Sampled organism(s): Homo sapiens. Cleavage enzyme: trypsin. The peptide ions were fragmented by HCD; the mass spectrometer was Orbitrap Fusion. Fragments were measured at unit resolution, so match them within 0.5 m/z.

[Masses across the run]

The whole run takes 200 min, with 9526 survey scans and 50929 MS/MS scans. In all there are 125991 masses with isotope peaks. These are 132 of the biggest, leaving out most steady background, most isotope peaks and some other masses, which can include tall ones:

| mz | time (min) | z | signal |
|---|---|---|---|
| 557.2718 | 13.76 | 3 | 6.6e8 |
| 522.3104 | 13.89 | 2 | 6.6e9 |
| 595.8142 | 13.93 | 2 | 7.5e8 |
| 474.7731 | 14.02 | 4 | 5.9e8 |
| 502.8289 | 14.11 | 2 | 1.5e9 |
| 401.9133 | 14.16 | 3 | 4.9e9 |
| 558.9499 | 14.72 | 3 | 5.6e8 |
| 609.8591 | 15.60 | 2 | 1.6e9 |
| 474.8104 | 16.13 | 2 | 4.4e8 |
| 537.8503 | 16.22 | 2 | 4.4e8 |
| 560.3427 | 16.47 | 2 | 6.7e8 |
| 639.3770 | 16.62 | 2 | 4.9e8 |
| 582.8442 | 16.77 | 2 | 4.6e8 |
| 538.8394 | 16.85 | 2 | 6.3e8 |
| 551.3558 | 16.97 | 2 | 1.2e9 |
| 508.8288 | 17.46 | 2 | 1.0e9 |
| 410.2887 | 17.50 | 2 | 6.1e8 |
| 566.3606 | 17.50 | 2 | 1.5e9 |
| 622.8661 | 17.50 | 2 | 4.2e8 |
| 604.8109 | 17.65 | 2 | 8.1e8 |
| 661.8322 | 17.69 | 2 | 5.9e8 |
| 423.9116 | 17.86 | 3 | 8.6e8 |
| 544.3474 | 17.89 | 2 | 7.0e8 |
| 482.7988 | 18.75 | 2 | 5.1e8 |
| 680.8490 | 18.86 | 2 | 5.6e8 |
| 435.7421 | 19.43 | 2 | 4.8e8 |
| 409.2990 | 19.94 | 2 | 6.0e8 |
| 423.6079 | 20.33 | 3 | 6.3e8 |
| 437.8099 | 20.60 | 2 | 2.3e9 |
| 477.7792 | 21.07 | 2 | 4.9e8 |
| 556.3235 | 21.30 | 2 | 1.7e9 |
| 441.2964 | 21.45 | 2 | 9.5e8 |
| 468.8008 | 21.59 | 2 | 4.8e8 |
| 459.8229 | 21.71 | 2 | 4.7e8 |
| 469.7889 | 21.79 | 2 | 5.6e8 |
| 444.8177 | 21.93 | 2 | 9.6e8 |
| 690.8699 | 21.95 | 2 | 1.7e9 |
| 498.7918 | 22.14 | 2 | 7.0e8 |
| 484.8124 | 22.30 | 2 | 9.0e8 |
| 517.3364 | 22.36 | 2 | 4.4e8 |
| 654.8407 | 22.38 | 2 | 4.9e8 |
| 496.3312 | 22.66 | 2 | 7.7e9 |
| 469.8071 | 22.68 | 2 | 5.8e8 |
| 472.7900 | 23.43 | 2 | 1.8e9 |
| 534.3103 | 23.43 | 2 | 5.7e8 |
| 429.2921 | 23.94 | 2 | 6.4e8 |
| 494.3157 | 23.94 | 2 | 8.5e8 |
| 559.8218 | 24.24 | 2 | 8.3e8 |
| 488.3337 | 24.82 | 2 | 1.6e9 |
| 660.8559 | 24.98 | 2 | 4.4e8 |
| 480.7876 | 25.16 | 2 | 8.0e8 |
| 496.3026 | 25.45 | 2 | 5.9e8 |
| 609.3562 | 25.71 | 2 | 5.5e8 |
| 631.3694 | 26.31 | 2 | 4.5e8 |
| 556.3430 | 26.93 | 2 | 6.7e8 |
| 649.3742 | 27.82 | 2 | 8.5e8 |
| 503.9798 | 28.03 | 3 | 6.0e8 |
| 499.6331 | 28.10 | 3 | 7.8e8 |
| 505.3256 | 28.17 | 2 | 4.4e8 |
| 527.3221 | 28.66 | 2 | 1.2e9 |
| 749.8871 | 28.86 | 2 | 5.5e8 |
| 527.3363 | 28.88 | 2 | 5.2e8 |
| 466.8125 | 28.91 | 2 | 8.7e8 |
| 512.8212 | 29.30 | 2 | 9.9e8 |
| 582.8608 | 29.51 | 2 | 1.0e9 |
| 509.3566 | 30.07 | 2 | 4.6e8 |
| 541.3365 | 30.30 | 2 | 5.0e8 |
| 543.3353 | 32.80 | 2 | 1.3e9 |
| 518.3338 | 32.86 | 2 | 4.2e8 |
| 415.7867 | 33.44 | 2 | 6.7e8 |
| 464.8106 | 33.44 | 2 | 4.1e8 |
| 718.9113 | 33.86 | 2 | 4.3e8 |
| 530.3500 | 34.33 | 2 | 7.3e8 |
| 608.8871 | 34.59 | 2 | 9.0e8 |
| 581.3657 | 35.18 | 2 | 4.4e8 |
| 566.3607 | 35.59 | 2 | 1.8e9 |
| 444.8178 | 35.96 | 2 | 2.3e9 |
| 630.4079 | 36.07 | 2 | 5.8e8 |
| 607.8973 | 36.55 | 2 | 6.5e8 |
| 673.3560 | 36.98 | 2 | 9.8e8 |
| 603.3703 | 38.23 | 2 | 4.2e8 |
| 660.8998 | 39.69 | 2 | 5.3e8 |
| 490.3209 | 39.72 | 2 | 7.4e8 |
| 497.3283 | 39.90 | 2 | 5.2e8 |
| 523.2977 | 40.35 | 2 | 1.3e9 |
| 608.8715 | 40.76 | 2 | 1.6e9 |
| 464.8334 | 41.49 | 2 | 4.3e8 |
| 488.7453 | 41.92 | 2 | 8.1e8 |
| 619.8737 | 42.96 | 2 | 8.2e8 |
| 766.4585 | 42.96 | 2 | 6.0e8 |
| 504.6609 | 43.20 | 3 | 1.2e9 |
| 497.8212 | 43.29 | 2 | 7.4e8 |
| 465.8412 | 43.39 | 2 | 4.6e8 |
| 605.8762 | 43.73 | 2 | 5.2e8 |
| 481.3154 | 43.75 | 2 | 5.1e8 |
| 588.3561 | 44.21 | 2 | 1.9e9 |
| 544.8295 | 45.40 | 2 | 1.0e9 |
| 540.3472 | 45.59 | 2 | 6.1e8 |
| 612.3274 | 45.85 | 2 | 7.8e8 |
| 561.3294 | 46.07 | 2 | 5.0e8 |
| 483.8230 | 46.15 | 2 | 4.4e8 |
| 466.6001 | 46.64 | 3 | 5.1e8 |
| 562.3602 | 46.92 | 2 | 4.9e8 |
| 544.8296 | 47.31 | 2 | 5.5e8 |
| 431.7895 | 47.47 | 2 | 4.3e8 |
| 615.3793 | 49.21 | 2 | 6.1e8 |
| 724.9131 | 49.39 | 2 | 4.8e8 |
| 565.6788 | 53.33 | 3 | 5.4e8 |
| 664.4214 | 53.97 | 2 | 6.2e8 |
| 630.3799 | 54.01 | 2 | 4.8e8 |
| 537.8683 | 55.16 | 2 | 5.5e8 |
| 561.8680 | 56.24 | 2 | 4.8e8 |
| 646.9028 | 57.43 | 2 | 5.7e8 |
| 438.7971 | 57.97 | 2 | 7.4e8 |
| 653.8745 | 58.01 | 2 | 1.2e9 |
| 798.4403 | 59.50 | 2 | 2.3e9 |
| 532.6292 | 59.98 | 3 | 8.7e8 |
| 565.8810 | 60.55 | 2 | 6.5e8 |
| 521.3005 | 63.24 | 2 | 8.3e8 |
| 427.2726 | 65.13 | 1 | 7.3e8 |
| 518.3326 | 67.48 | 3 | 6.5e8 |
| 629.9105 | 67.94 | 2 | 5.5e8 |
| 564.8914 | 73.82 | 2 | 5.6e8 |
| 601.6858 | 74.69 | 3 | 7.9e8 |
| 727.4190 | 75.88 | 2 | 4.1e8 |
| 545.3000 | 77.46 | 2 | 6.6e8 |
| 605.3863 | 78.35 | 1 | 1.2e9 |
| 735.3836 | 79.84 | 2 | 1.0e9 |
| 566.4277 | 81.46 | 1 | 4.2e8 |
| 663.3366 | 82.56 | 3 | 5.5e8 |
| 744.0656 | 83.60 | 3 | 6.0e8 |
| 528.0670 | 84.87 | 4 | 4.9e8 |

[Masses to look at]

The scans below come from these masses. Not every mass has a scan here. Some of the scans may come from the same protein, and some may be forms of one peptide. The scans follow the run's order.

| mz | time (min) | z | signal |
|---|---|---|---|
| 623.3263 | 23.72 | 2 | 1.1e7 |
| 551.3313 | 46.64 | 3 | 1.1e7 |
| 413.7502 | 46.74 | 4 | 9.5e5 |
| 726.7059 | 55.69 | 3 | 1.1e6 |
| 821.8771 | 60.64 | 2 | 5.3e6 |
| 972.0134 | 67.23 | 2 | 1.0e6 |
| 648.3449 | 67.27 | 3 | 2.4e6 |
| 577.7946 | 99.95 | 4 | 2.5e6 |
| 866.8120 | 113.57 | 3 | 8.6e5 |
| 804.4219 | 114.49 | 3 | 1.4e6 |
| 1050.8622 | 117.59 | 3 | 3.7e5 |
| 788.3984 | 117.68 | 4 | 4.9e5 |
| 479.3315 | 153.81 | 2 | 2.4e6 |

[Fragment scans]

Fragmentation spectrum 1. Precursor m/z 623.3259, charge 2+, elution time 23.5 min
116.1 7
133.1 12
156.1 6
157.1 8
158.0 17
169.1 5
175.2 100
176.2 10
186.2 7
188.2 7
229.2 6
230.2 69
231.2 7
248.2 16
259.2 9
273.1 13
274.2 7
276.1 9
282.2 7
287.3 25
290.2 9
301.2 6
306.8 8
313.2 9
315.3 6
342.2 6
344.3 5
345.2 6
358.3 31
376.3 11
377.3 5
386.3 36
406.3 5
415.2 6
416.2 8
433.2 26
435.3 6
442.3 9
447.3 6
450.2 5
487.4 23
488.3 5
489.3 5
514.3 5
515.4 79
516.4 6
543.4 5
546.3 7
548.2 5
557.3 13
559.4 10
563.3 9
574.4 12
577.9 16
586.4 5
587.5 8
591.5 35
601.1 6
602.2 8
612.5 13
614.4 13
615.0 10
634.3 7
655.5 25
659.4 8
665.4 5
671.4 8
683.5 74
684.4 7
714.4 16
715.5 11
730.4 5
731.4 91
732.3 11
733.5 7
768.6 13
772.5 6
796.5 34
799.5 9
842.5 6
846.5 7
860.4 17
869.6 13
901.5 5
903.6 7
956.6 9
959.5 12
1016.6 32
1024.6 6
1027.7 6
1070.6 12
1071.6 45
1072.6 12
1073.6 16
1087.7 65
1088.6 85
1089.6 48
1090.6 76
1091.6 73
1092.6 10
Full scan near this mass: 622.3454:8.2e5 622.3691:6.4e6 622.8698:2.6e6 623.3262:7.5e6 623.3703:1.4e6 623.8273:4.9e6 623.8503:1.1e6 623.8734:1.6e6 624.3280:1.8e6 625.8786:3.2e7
Peak labels: y1 175.2, y6 731.4, b3 515.4, b5 683.5, b8 1071.6, b2 386.3, b6 796.5, a2 358.3, y3-17 433.2, b1 287.3, a5 655.5, a3 487.4, y7 860.4, y6-17 714.4, a6 768.6, b4 612.5, y2-17 or y4-18^2+ 273.1, p-18^2+ 614.4, b8 iso1 1072.6, y8 959.5, y6 iso1 732.3, b7 956.6, y4 563.3, y2 290.2, a1 259.2, y1-18 157.1, y4-17 546.3, y4^2+ 282.2, y5 634.3, b5 iso1 684.4, b3 iso1 516.4, y7-18 842.5, y3 450.2, b5-18 665.4
Candidate sequences:
1) (+229.16)-GVEPALC(+57.02)DR [very strong, 99%]
Source protein: Bromodomain adjacent to zinc finger domain protein 2A (BAZ2A, Q9UIF9)

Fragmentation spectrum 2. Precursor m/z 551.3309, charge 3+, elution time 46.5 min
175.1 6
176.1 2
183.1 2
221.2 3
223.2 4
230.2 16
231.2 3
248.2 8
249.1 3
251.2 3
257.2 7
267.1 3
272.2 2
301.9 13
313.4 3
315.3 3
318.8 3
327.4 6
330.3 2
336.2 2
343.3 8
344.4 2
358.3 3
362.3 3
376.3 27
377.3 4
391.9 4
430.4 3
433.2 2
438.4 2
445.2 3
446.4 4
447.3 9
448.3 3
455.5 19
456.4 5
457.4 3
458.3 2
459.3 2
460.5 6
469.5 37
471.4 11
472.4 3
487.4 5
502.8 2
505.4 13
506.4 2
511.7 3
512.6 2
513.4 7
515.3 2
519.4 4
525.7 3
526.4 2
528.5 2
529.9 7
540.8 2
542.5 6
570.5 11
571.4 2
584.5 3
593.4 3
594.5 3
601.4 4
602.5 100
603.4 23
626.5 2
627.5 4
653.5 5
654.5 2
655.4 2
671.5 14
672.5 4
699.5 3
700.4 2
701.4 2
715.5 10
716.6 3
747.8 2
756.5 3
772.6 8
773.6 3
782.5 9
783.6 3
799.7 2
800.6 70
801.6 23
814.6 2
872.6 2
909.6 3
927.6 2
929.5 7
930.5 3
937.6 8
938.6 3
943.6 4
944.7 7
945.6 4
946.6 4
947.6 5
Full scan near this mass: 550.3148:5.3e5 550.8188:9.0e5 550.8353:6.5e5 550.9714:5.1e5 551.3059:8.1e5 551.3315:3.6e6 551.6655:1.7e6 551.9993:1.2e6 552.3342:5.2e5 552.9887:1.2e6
Peak labels: y3 602.5, b5 800.6, b6^2+ 469.5, y1 376.3, y3 iso1 603.4, b5 iso1 801.6, b4 671.5, y2 505.4, y3^2+ 301.9, b2 471.4, b3 570.5, y4 715.5, b5-18 782.5, b6 937.6, b1 343.3, y2-18 487.4, b4-18 653.5, b4 iso1 672.5, y1 iso1 377.3, y4 iso1 716.6, b6 iso1 938.6, y3-18 584.5, a1 315.3, b2 iso1 472.4, b3 iso1 571.4, y2 iso1 506.4
Candidate sequences:
1) (+229.16)-LQVTEHLPEK(+229.16) [very strong, 99%]
Source protein: Complex I assembly factor TIMMDC1, mitochondrial (TIMMDC1, Q9NPL8)

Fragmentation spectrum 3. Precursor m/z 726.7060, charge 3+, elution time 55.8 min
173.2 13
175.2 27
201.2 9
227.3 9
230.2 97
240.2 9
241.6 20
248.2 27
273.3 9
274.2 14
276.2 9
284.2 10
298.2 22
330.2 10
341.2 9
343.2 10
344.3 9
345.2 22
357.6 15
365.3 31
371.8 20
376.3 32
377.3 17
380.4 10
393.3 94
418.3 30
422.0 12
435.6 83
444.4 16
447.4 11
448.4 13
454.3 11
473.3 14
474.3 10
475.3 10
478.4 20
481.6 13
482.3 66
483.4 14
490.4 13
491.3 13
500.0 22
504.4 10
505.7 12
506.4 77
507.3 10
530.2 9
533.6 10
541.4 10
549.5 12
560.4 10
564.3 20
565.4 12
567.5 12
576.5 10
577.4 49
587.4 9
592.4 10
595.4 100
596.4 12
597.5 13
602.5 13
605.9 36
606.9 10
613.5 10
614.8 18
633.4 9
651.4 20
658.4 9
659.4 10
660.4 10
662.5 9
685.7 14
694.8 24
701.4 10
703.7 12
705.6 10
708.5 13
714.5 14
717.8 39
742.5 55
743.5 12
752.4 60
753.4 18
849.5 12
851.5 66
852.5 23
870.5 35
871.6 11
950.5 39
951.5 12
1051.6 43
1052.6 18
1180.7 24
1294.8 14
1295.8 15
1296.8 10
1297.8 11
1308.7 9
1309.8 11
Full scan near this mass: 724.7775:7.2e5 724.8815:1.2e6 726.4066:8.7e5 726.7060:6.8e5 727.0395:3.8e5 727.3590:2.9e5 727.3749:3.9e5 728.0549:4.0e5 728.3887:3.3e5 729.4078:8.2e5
Peak labels: b3 595.4, y7 851.5, b2 482.3, y6 752.4, b4 742.5, b3-18 577.4, y9 1051.6, y8 950.5, b8-18^2+ 605.9, b5 870.5, y3-17 418.3, y1 175.2, y10 1180.7, b6^2+ 500.0, b3^2+ 298.2, y5 651.4, b4^2+ 371.8, y4 564.3, y6 iso1 753.4, b8^2+ 614.8, y9 iso1 1052.6, b2 iso1 483.4, b3 iso1 596.4, b4 iso1 743.5, y8 iso1 951.5, a2 454.3, b5 iso1 871.6, b9-18 1309.8, y11 1308.7
Candidate sequences:
1) (+229.16)-DHLFQQETVVTSEPYR [very strong, 99%]
Source protein: Sprouty-related, EVH1 domain-containing protein 1 (SPRED1, Q7Z699)

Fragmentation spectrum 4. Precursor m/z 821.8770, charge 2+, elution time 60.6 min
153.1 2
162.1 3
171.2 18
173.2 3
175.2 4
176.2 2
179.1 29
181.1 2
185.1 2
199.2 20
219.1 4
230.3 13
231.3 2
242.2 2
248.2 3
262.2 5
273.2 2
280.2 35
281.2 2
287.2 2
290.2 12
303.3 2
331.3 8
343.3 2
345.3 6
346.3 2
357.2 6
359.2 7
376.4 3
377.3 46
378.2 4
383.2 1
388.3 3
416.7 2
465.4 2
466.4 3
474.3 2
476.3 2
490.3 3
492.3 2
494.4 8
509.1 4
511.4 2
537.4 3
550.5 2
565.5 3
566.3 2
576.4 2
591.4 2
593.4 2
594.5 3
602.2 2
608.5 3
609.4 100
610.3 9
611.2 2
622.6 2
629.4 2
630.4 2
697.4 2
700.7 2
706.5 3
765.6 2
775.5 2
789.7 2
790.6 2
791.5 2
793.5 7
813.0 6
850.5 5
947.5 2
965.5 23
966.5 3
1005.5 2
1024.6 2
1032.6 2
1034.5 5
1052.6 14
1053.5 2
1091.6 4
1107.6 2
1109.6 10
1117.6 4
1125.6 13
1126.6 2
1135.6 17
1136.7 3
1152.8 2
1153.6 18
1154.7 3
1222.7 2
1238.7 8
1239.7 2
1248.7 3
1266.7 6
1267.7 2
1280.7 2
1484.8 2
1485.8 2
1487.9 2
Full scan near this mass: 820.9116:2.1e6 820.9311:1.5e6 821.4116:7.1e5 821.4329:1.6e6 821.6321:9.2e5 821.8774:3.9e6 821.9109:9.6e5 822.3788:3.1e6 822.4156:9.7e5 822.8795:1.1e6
Peak labels: b3 609.4, y3 377.3, y2 280.2, y1 179.1, b7 965.5, b9 1153.6, b9-18 1135.6, b8 1052.6, a9 1125.6, b3 iso1 610.3, a10 1238.7, b2 494.4, b1 331.3, y3-18 359.2, b10 1266.7, p-18^2+ 813.0, y2-18 262.2, y3 iso1 378.2, b7 iso1 966.5, b10-18 1248.7, b9-18 iso1 1136.7, a2 466.4, b9 iso1 1154.7, y4 490.3, y1-17 162.1, b4 706.5, a8 1024.6, a1 303.3, a5 765.6, b8 iso1 1053.5, b10 iso1 1267.7
Candidate sequences:
1) (+229.16)-TYDPSGDSTLPTC(+57.02) [very strong, 99%]
Source protein: Nucleolar protein 58 (NOP58, Q9Y2X3)

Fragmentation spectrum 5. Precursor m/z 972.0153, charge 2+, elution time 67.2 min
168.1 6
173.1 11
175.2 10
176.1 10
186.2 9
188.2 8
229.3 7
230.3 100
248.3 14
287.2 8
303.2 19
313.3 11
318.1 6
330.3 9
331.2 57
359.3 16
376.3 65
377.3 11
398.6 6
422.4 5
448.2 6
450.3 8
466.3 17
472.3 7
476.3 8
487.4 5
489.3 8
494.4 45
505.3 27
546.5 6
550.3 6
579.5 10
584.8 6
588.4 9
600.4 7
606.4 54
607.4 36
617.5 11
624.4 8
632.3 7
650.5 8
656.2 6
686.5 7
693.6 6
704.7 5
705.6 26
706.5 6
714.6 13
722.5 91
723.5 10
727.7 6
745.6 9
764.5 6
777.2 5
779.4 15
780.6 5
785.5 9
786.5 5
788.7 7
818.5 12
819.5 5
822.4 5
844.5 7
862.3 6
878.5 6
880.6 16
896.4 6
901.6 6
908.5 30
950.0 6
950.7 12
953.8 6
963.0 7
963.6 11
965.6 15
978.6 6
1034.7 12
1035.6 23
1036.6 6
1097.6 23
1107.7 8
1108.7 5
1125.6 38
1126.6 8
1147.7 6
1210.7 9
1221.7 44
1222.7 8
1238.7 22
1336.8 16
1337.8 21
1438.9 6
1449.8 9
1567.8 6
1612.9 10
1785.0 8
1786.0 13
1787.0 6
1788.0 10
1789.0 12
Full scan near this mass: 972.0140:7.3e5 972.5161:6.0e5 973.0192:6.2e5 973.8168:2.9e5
Peak labels: b4 722.5, y1 376.3, b1 331.2, y3 606.4, b2 494.4, y9 1221.7, b8 1125.6, b6 908.5, y2 505.3, y4 705.6, a8 1097.6, y7 1035.6, b9 1238.7, b10 1337.8, a1 303.2, a2 466.3, y1-17 359.3, y10 1336.8, b5 779.4, b7 965.6, y5 818.5, y1 iso1 377.3, a3 579.5, y12 1612.9, b4 iso1 723.5, y3-18 588.4, y11 1449.8, y9 iso1 1222.7, b8-18 1107.7, b8 iso1 1126.6, b2-18 476.3, p-18^2+ 963.0, y8-17 1147.7, y4 iso1 706.5, y7 iso1 1036.6, y6 978.6, b12 1567.8, b11 1438.9, y5 iso1 819.5, b5 iso1 780.6, y2-18 487.4, b8-18 iso1 1108.7
Candidate sequences:
1) (+229.16)-TYLDGEGC(+57.02)IVTEK(+229.16) [very strong, 99%]
Source protein: DNA polymerase delta subunit 3 (POLD3, Q15054)

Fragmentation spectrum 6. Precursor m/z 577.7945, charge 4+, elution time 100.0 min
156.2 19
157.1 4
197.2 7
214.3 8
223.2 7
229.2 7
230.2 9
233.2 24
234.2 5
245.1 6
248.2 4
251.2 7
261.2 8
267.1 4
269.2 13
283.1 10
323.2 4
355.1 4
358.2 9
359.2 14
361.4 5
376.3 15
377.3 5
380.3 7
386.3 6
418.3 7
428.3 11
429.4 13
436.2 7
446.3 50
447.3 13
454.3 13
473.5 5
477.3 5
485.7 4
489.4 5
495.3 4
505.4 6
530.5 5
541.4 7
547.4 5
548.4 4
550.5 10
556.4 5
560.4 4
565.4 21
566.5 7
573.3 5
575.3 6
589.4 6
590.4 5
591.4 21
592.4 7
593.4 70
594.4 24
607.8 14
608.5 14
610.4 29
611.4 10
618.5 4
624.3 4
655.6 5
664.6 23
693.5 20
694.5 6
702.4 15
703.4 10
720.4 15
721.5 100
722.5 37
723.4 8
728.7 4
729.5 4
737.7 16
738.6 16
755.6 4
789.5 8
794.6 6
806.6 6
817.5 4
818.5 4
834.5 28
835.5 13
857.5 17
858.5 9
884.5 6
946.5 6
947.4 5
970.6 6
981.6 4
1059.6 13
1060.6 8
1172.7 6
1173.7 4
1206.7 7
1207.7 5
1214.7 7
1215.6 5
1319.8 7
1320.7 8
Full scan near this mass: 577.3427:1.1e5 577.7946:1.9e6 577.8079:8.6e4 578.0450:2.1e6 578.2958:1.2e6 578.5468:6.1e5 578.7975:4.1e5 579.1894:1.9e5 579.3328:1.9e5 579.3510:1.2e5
Peak labels: b4 721.5, b3 593.4, b2 446.3, b4 iso1 722.5, b5 834.5, b3 iso1 594.4, y11^2+ 664.6, a3 565.4, y5 591.4, y1 156.2, y7 857.5, y12^2+ 737.7, y6-18 702.4, y6 720.4, y10^2+ 607.8, b1 359.2, b2 iso1 447.3, y4 454.3, y2 269.2, y7^2+ 429.4, b5 iso1 835.5, b2-18 428.3, y9^2+ 550.5, b9-18 1320.7, a2 418.3, y3-17 380.3, y5 iso1 592.4, y10 1214.7, y2-18 251.2, y8 970.6, a5 806.6, y13^2+ 794.6, y10 iso1 1215.6, b5-17 817.5, b6 981.6
Candidate sequences:
1) (+229.16)-ESFQIFLDELHEHGQLH [very strong, 99%]
Source protein: Isoform 3 of Pre-mRNA-processing factor 40 homolog A (PRPF40A, O75400-3) (or a close relative)

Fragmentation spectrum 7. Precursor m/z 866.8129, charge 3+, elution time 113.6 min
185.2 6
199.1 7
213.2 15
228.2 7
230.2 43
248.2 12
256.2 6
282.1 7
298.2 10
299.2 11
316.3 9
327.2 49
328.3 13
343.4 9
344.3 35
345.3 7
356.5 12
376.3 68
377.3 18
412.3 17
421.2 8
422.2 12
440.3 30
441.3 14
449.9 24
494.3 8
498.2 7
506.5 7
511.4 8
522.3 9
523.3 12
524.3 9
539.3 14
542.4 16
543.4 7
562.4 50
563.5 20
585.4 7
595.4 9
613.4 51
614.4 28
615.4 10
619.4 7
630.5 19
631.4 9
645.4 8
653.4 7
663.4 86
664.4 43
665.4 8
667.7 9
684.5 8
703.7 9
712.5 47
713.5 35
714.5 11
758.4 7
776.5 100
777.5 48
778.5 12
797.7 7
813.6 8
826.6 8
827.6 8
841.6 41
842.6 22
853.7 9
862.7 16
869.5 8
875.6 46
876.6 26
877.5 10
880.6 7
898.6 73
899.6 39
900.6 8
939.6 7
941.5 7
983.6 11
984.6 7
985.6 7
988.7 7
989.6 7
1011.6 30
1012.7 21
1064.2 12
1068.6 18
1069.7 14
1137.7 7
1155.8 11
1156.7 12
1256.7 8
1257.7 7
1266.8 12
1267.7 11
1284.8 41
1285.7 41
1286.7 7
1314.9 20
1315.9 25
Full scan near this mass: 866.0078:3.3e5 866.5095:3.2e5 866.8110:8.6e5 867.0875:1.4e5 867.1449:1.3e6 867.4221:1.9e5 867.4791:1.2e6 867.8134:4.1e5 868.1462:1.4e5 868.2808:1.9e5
Peak labels: y4 776.5, y3 663.4, b7 898.6, y1 376.3, b4 613.4, y2 562.4, y4 iso1 777.5, b5 712.5, y5 875.6, y3 iso1 664.4, b11 iso1 1285.7, b11 1284.8, b6 841.6, b7 iso1 899.6, b1 344.3, b8 1011.6, y5 iso1 876.6, b6 iso1 842.6, b8 iso1 1012.7, y2 iso1 563.5, y9 1314.9, y1 iso1 377.3, b9 1068.6, b3 542.4, b15^2+ 862.7, b9 iso1 1069.7, b10 1155.8, a8 983.6, a1 316.3, b4-18 595.4, a5 684.5, a6 813.6, y3-18 645.4, y6 988.7, b10-18 1137.7, a4 585.4, b3 iso1 543.4, b7-18 880.6
Candidate sequences:
1) (+229.16)-NPTAVEGLGSEPDNLVITWK(+229.16) [very strong, 99%]
Source protein: Neuronal cell adhesion molecule (NRCAM, Q92823)

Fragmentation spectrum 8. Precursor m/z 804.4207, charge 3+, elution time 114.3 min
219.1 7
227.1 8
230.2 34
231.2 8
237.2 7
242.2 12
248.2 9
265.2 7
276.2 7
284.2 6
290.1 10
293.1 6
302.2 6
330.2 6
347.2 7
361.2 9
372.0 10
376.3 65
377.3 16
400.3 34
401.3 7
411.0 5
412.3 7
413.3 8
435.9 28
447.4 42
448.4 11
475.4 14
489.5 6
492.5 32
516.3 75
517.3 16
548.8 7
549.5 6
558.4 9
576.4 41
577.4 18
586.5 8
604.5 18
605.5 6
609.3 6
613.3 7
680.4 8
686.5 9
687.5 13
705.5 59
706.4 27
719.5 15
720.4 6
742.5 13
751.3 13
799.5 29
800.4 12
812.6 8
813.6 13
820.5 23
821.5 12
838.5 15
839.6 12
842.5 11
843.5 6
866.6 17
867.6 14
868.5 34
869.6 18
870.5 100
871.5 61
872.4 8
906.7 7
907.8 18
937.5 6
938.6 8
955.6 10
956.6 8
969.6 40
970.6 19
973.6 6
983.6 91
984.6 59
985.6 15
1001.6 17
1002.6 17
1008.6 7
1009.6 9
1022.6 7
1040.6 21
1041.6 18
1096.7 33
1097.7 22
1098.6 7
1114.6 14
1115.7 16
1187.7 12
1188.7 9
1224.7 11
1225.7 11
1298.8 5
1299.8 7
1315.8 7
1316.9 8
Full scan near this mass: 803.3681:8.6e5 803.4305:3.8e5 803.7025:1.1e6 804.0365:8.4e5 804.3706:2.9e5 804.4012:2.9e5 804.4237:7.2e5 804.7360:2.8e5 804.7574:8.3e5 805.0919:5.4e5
Peak labels: b7 870.5, b8 983.6, b3 516.3, y1 376.3, b7 iso1 871.5, y4 705.5, b8 iso1 984.6, y2 447.4, y3 576.4, y6 969.6, y5 868.5, b6^2+ 400.3, b9 1096.7, b8^2+ 492.5, b6 799.5, y4 iso1 706.4, b9 iso1 1097.7, y7 1040.6, y6 iso1 970.6, y5 iso1 869.6, y7 iso1 1041.6, y3 iso1 577.4, b3 iso1 517.3, y1 iso1 377.3, b5 742.5, y4-18 687.5, b6 iso1 800.4, y8 1187.7, b10 1224.7, y2 iso1 448.4, b10 iso1 1225.7, a8 955.6, y8 iso1 1188.7, b11^2+ 686.5, y3-18 558.4, b17-18^2+ 1009.6, y7-18 1022.6, b4 613.3, y9 1315.8, b9^2+ 548.8, y9-17 1298.8
Candidate sequences:
1) (+229.16)-NGDPEGALIQFATYEEAK(+229.16) [very strong, 99%]
Source protein: RNA-binding protein 26 (RBM26, Q5T8P6)

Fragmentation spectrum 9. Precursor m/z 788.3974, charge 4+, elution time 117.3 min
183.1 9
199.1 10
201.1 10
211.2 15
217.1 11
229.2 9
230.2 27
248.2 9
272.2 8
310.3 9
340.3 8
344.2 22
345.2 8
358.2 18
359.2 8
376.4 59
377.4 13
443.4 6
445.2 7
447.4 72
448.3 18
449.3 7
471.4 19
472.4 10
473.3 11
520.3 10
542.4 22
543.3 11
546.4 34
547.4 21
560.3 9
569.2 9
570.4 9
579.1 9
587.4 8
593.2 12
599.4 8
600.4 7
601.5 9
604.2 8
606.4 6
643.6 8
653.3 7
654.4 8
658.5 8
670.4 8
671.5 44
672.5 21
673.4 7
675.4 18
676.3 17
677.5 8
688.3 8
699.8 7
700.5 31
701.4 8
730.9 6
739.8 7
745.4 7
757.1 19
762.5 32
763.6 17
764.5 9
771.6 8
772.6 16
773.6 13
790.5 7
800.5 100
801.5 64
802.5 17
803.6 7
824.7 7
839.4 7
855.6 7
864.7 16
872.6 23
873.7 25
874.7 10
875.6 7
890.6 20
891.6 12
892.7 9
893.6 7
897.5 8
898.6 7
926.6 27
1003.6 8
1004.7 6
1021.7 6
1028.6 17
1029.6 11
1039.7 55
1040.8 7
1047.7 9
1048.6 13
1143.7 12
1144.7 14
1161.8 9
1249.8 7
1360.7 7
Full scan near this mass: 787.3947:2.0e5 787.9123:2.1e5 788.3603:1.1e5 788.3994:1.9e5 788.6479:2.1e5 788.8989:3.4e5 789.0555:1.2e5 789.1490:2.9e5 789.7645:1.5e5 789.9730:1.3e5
Peak labels: b5 800.5, y2 447.4, b5 iso1 801.5, y1 376.4, b4 671.5, y3 546.4, y5 762.5, b14^2+ 873.7, b3 542.4, b4 iso1 672.5, y6 890.6, b2 471.4, y2 iso1 448.3, y4 675.4, b1 358.2, y5 iso1 763.6, b7 1028.6, y9-17 1144.7, y1 iso1 377.4, y9-18 or b8 1143.7, y6 iso1 891.6, b7 iso1 1029.6, b3 iso1 543.3, y9 1161.8, y7 1003.6, b4-17 654.4, b6 897.5, y4-17 658.5, y5-17 745.4, a2 443.4
Candidate sequences:
1) (+229.16)-QLAEEPMDTDQGNSMLSAIQSEVAK(+229.16) [very strong, 99%]
Source protein: Isoform 2 of Ubiquitin carboxyl-terminal hydrolase isozyme L5 (UCHL5, Q9Y5K5-2)

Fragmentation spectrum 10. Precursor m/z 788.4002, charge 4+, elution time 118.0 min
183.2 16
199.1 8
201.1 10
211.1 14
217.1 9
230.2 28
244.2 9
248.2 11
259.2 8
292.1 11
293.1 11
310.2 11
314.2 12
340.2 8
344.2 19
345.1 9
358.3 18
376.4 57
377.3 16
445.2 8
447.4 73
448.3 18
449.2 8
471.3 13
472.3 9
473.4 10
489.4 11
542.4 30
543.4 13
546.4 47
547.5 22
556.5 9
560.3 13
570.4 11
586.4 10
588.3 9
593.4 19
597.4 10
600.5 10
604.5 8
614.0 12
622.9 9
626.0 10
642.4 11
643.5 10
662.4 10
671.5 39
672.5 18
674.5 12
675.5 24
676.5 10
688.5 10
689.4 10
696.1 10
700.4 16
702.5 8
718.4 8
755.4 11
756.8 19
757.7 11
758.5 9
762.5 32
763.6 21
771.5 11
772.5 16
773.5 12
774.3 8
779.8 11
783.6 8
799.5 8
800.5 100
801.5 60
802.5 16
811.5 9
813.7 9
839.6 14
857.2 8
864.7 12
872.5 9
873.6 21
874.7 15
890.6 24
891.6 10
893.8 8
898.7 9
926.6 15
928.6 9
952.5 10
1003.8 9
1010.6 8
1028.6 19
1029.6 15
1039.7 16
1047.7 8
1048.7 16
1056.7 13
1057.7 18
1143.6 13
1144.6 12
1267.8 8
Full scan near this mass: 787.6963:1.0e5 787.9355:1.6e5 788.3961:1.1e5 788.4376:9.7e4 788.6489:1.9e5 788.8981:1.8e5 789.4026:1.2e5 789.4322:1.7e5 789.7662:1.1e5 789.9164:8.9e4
The same precursor as scan 9. Shared peaks include that scan's b7, y1, y2, y3, y4, y5, y6 and y7.
Peak labels: b5 800.5, y2 447.4, b5 iso1 801.5, y1 376.4, y3 546.4, b4 671.5, y5 762.5, b3 542.4, y4 675.5, y6 890.6, y3 iso1 547.5, b14^2+ or y6-17 873.6, b7 1028.6, y2 iso1 448.3, b1 358.3, b4 iso1 672.5, y8-17 1057.7, y1 iso1 377.3, b7 iso1 1029.6, y8-18 1056.7, b8 1143.6, b3 iso1 543.4, y6 iso1 891.6, y4 iso1 676.5, y7 1003.8, b7-18 1010.6
Candidate sequences:
1) (+229.16)-QLAEEPMDTDQGNSMLSAIQSEVAK(+229.16) [very strong, 99%]
Source protein: Isoform 2 of Ubiquitin carboxyl-terminal hydrolase isozyme L5 (UCHL5, Q9Y5K5-2)

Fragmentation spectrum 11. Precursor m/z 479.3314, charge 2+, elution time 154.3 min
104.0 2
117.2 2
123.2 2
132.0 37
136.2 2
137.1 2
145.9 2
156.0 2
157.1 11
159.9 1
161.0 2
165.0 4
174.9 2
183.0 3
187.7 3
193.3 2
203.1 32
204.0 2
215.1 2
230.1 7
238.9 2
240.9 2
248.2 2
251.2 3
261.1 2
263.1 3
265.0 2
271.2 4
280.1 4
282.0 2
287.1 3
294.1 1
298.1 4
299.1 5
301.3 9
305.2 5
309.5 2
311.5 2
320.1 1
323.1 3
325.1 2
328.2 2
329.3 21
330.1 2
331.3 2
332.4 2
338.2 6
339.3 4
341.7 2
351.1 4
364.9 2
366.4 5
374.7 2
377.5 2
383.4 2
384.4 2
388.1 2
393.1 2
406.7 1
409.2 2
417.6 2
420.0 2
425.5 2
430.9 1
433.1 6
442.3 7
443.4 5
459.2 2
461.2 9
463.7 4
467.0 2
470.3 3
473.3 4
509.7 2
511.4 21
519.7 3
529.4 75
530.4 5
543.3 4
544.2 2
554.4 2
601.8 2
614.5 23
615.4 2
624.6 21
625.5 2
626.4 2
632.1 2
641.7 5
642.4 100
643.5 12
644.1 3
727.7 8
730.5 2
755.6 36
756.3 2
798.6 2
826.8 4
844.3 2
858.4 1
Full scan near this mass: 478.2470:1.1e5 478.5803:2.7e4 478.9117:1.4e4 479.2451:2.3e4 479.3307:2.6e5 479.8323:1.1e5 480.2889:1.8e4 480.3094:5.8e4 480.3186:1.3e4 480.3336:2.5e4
Peak labels: b4 642.4, b3 529.4, y1 132.0, b5 755.6, y2 203.1, a4 614.5, b1 329.3, b3-18 511.4, b4-18 624.6, b4 iso1 643.5, a1 301.3, b2 442.3, b3 iso1 530.4, a6 798.6, b4-18 iso1 625.5
Candidate sequences:
1) (+229.16)-VLSLLAL [very weak, 25%]
2) (+229.16)-VLSILAI [very weak, 25%]
3) (+229.16)-VISIIAL [very weak, 25%]
4) (+229.16)-VLSLLAI [very weak, 25%]
Source protein: Solute carrier family 12 member 7 (SLC12A7, Q9Y666) (or a close relative)

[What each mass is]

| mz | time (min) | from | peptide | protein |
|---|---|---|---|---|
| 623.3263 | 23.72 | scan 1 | (+229.16)-GVEPALC(+57.02)DR | BAZ2A |
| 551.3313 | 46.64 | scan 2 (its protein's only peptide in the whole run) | (+229.16)-LQVTEHLPEK(+229.16) | TIMMDC1 (rests on one peptide) |
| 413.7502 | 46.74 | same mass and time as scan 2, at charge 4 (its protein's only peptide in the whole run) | (+229.16)-LQVTEHLPEK(+229.16) | TIMMDC1 (rests on one peptide) |
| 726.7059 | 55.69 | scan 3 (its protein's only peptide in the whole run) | (+229.16)-DHLFQQETVVTSEPYR | SPRED1 (rests on one peptide) |
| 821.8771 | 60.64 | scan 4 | (+229.16)-TYDPSGDSTLPTC(+57.02) | NOP58 |
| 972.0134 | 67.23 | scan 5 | (+229.16)-TYLDGEGC(+57.02)IVTEK(+229.16) | POLD3 |
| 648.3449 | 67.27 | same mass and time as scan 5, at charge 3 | (+229.16)-TYLDGEGC(+57.02)IVTEK(+229.16) | POLD3 |
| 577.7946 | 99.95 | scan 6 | (+229.16)-ESFQIFLDELHEHGQLH | PRPF40A (or a close relative) |
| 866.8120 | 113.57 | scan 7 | (+229.16)-NPTAVEGLGSEPDNLVITWK(+229.16) | NRCAM |
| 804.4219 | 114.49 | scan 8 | (+229.16)-NGDPEGALIQFATYEEAK(+229.16) | RBM26 |
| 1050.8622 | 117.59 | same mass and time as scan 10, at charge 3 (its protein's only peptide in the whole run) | (+229.16)-QLAEEPMDTDQGNSMLSAIQSEVAK(+229.16) | UCHL5 (rests on one peptide) |
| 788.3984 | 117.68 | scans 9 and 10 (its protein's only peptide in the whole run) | (+229.16)-QLAEEPMDTDQGNSMLSAIQSEVAK(+229.16) | UCHL5 (rests on one peptide) |
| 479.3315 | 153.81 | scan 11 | (+229.16)-VLSLLAL (I or L uncertain) | SLC12A7 (or a close relative) |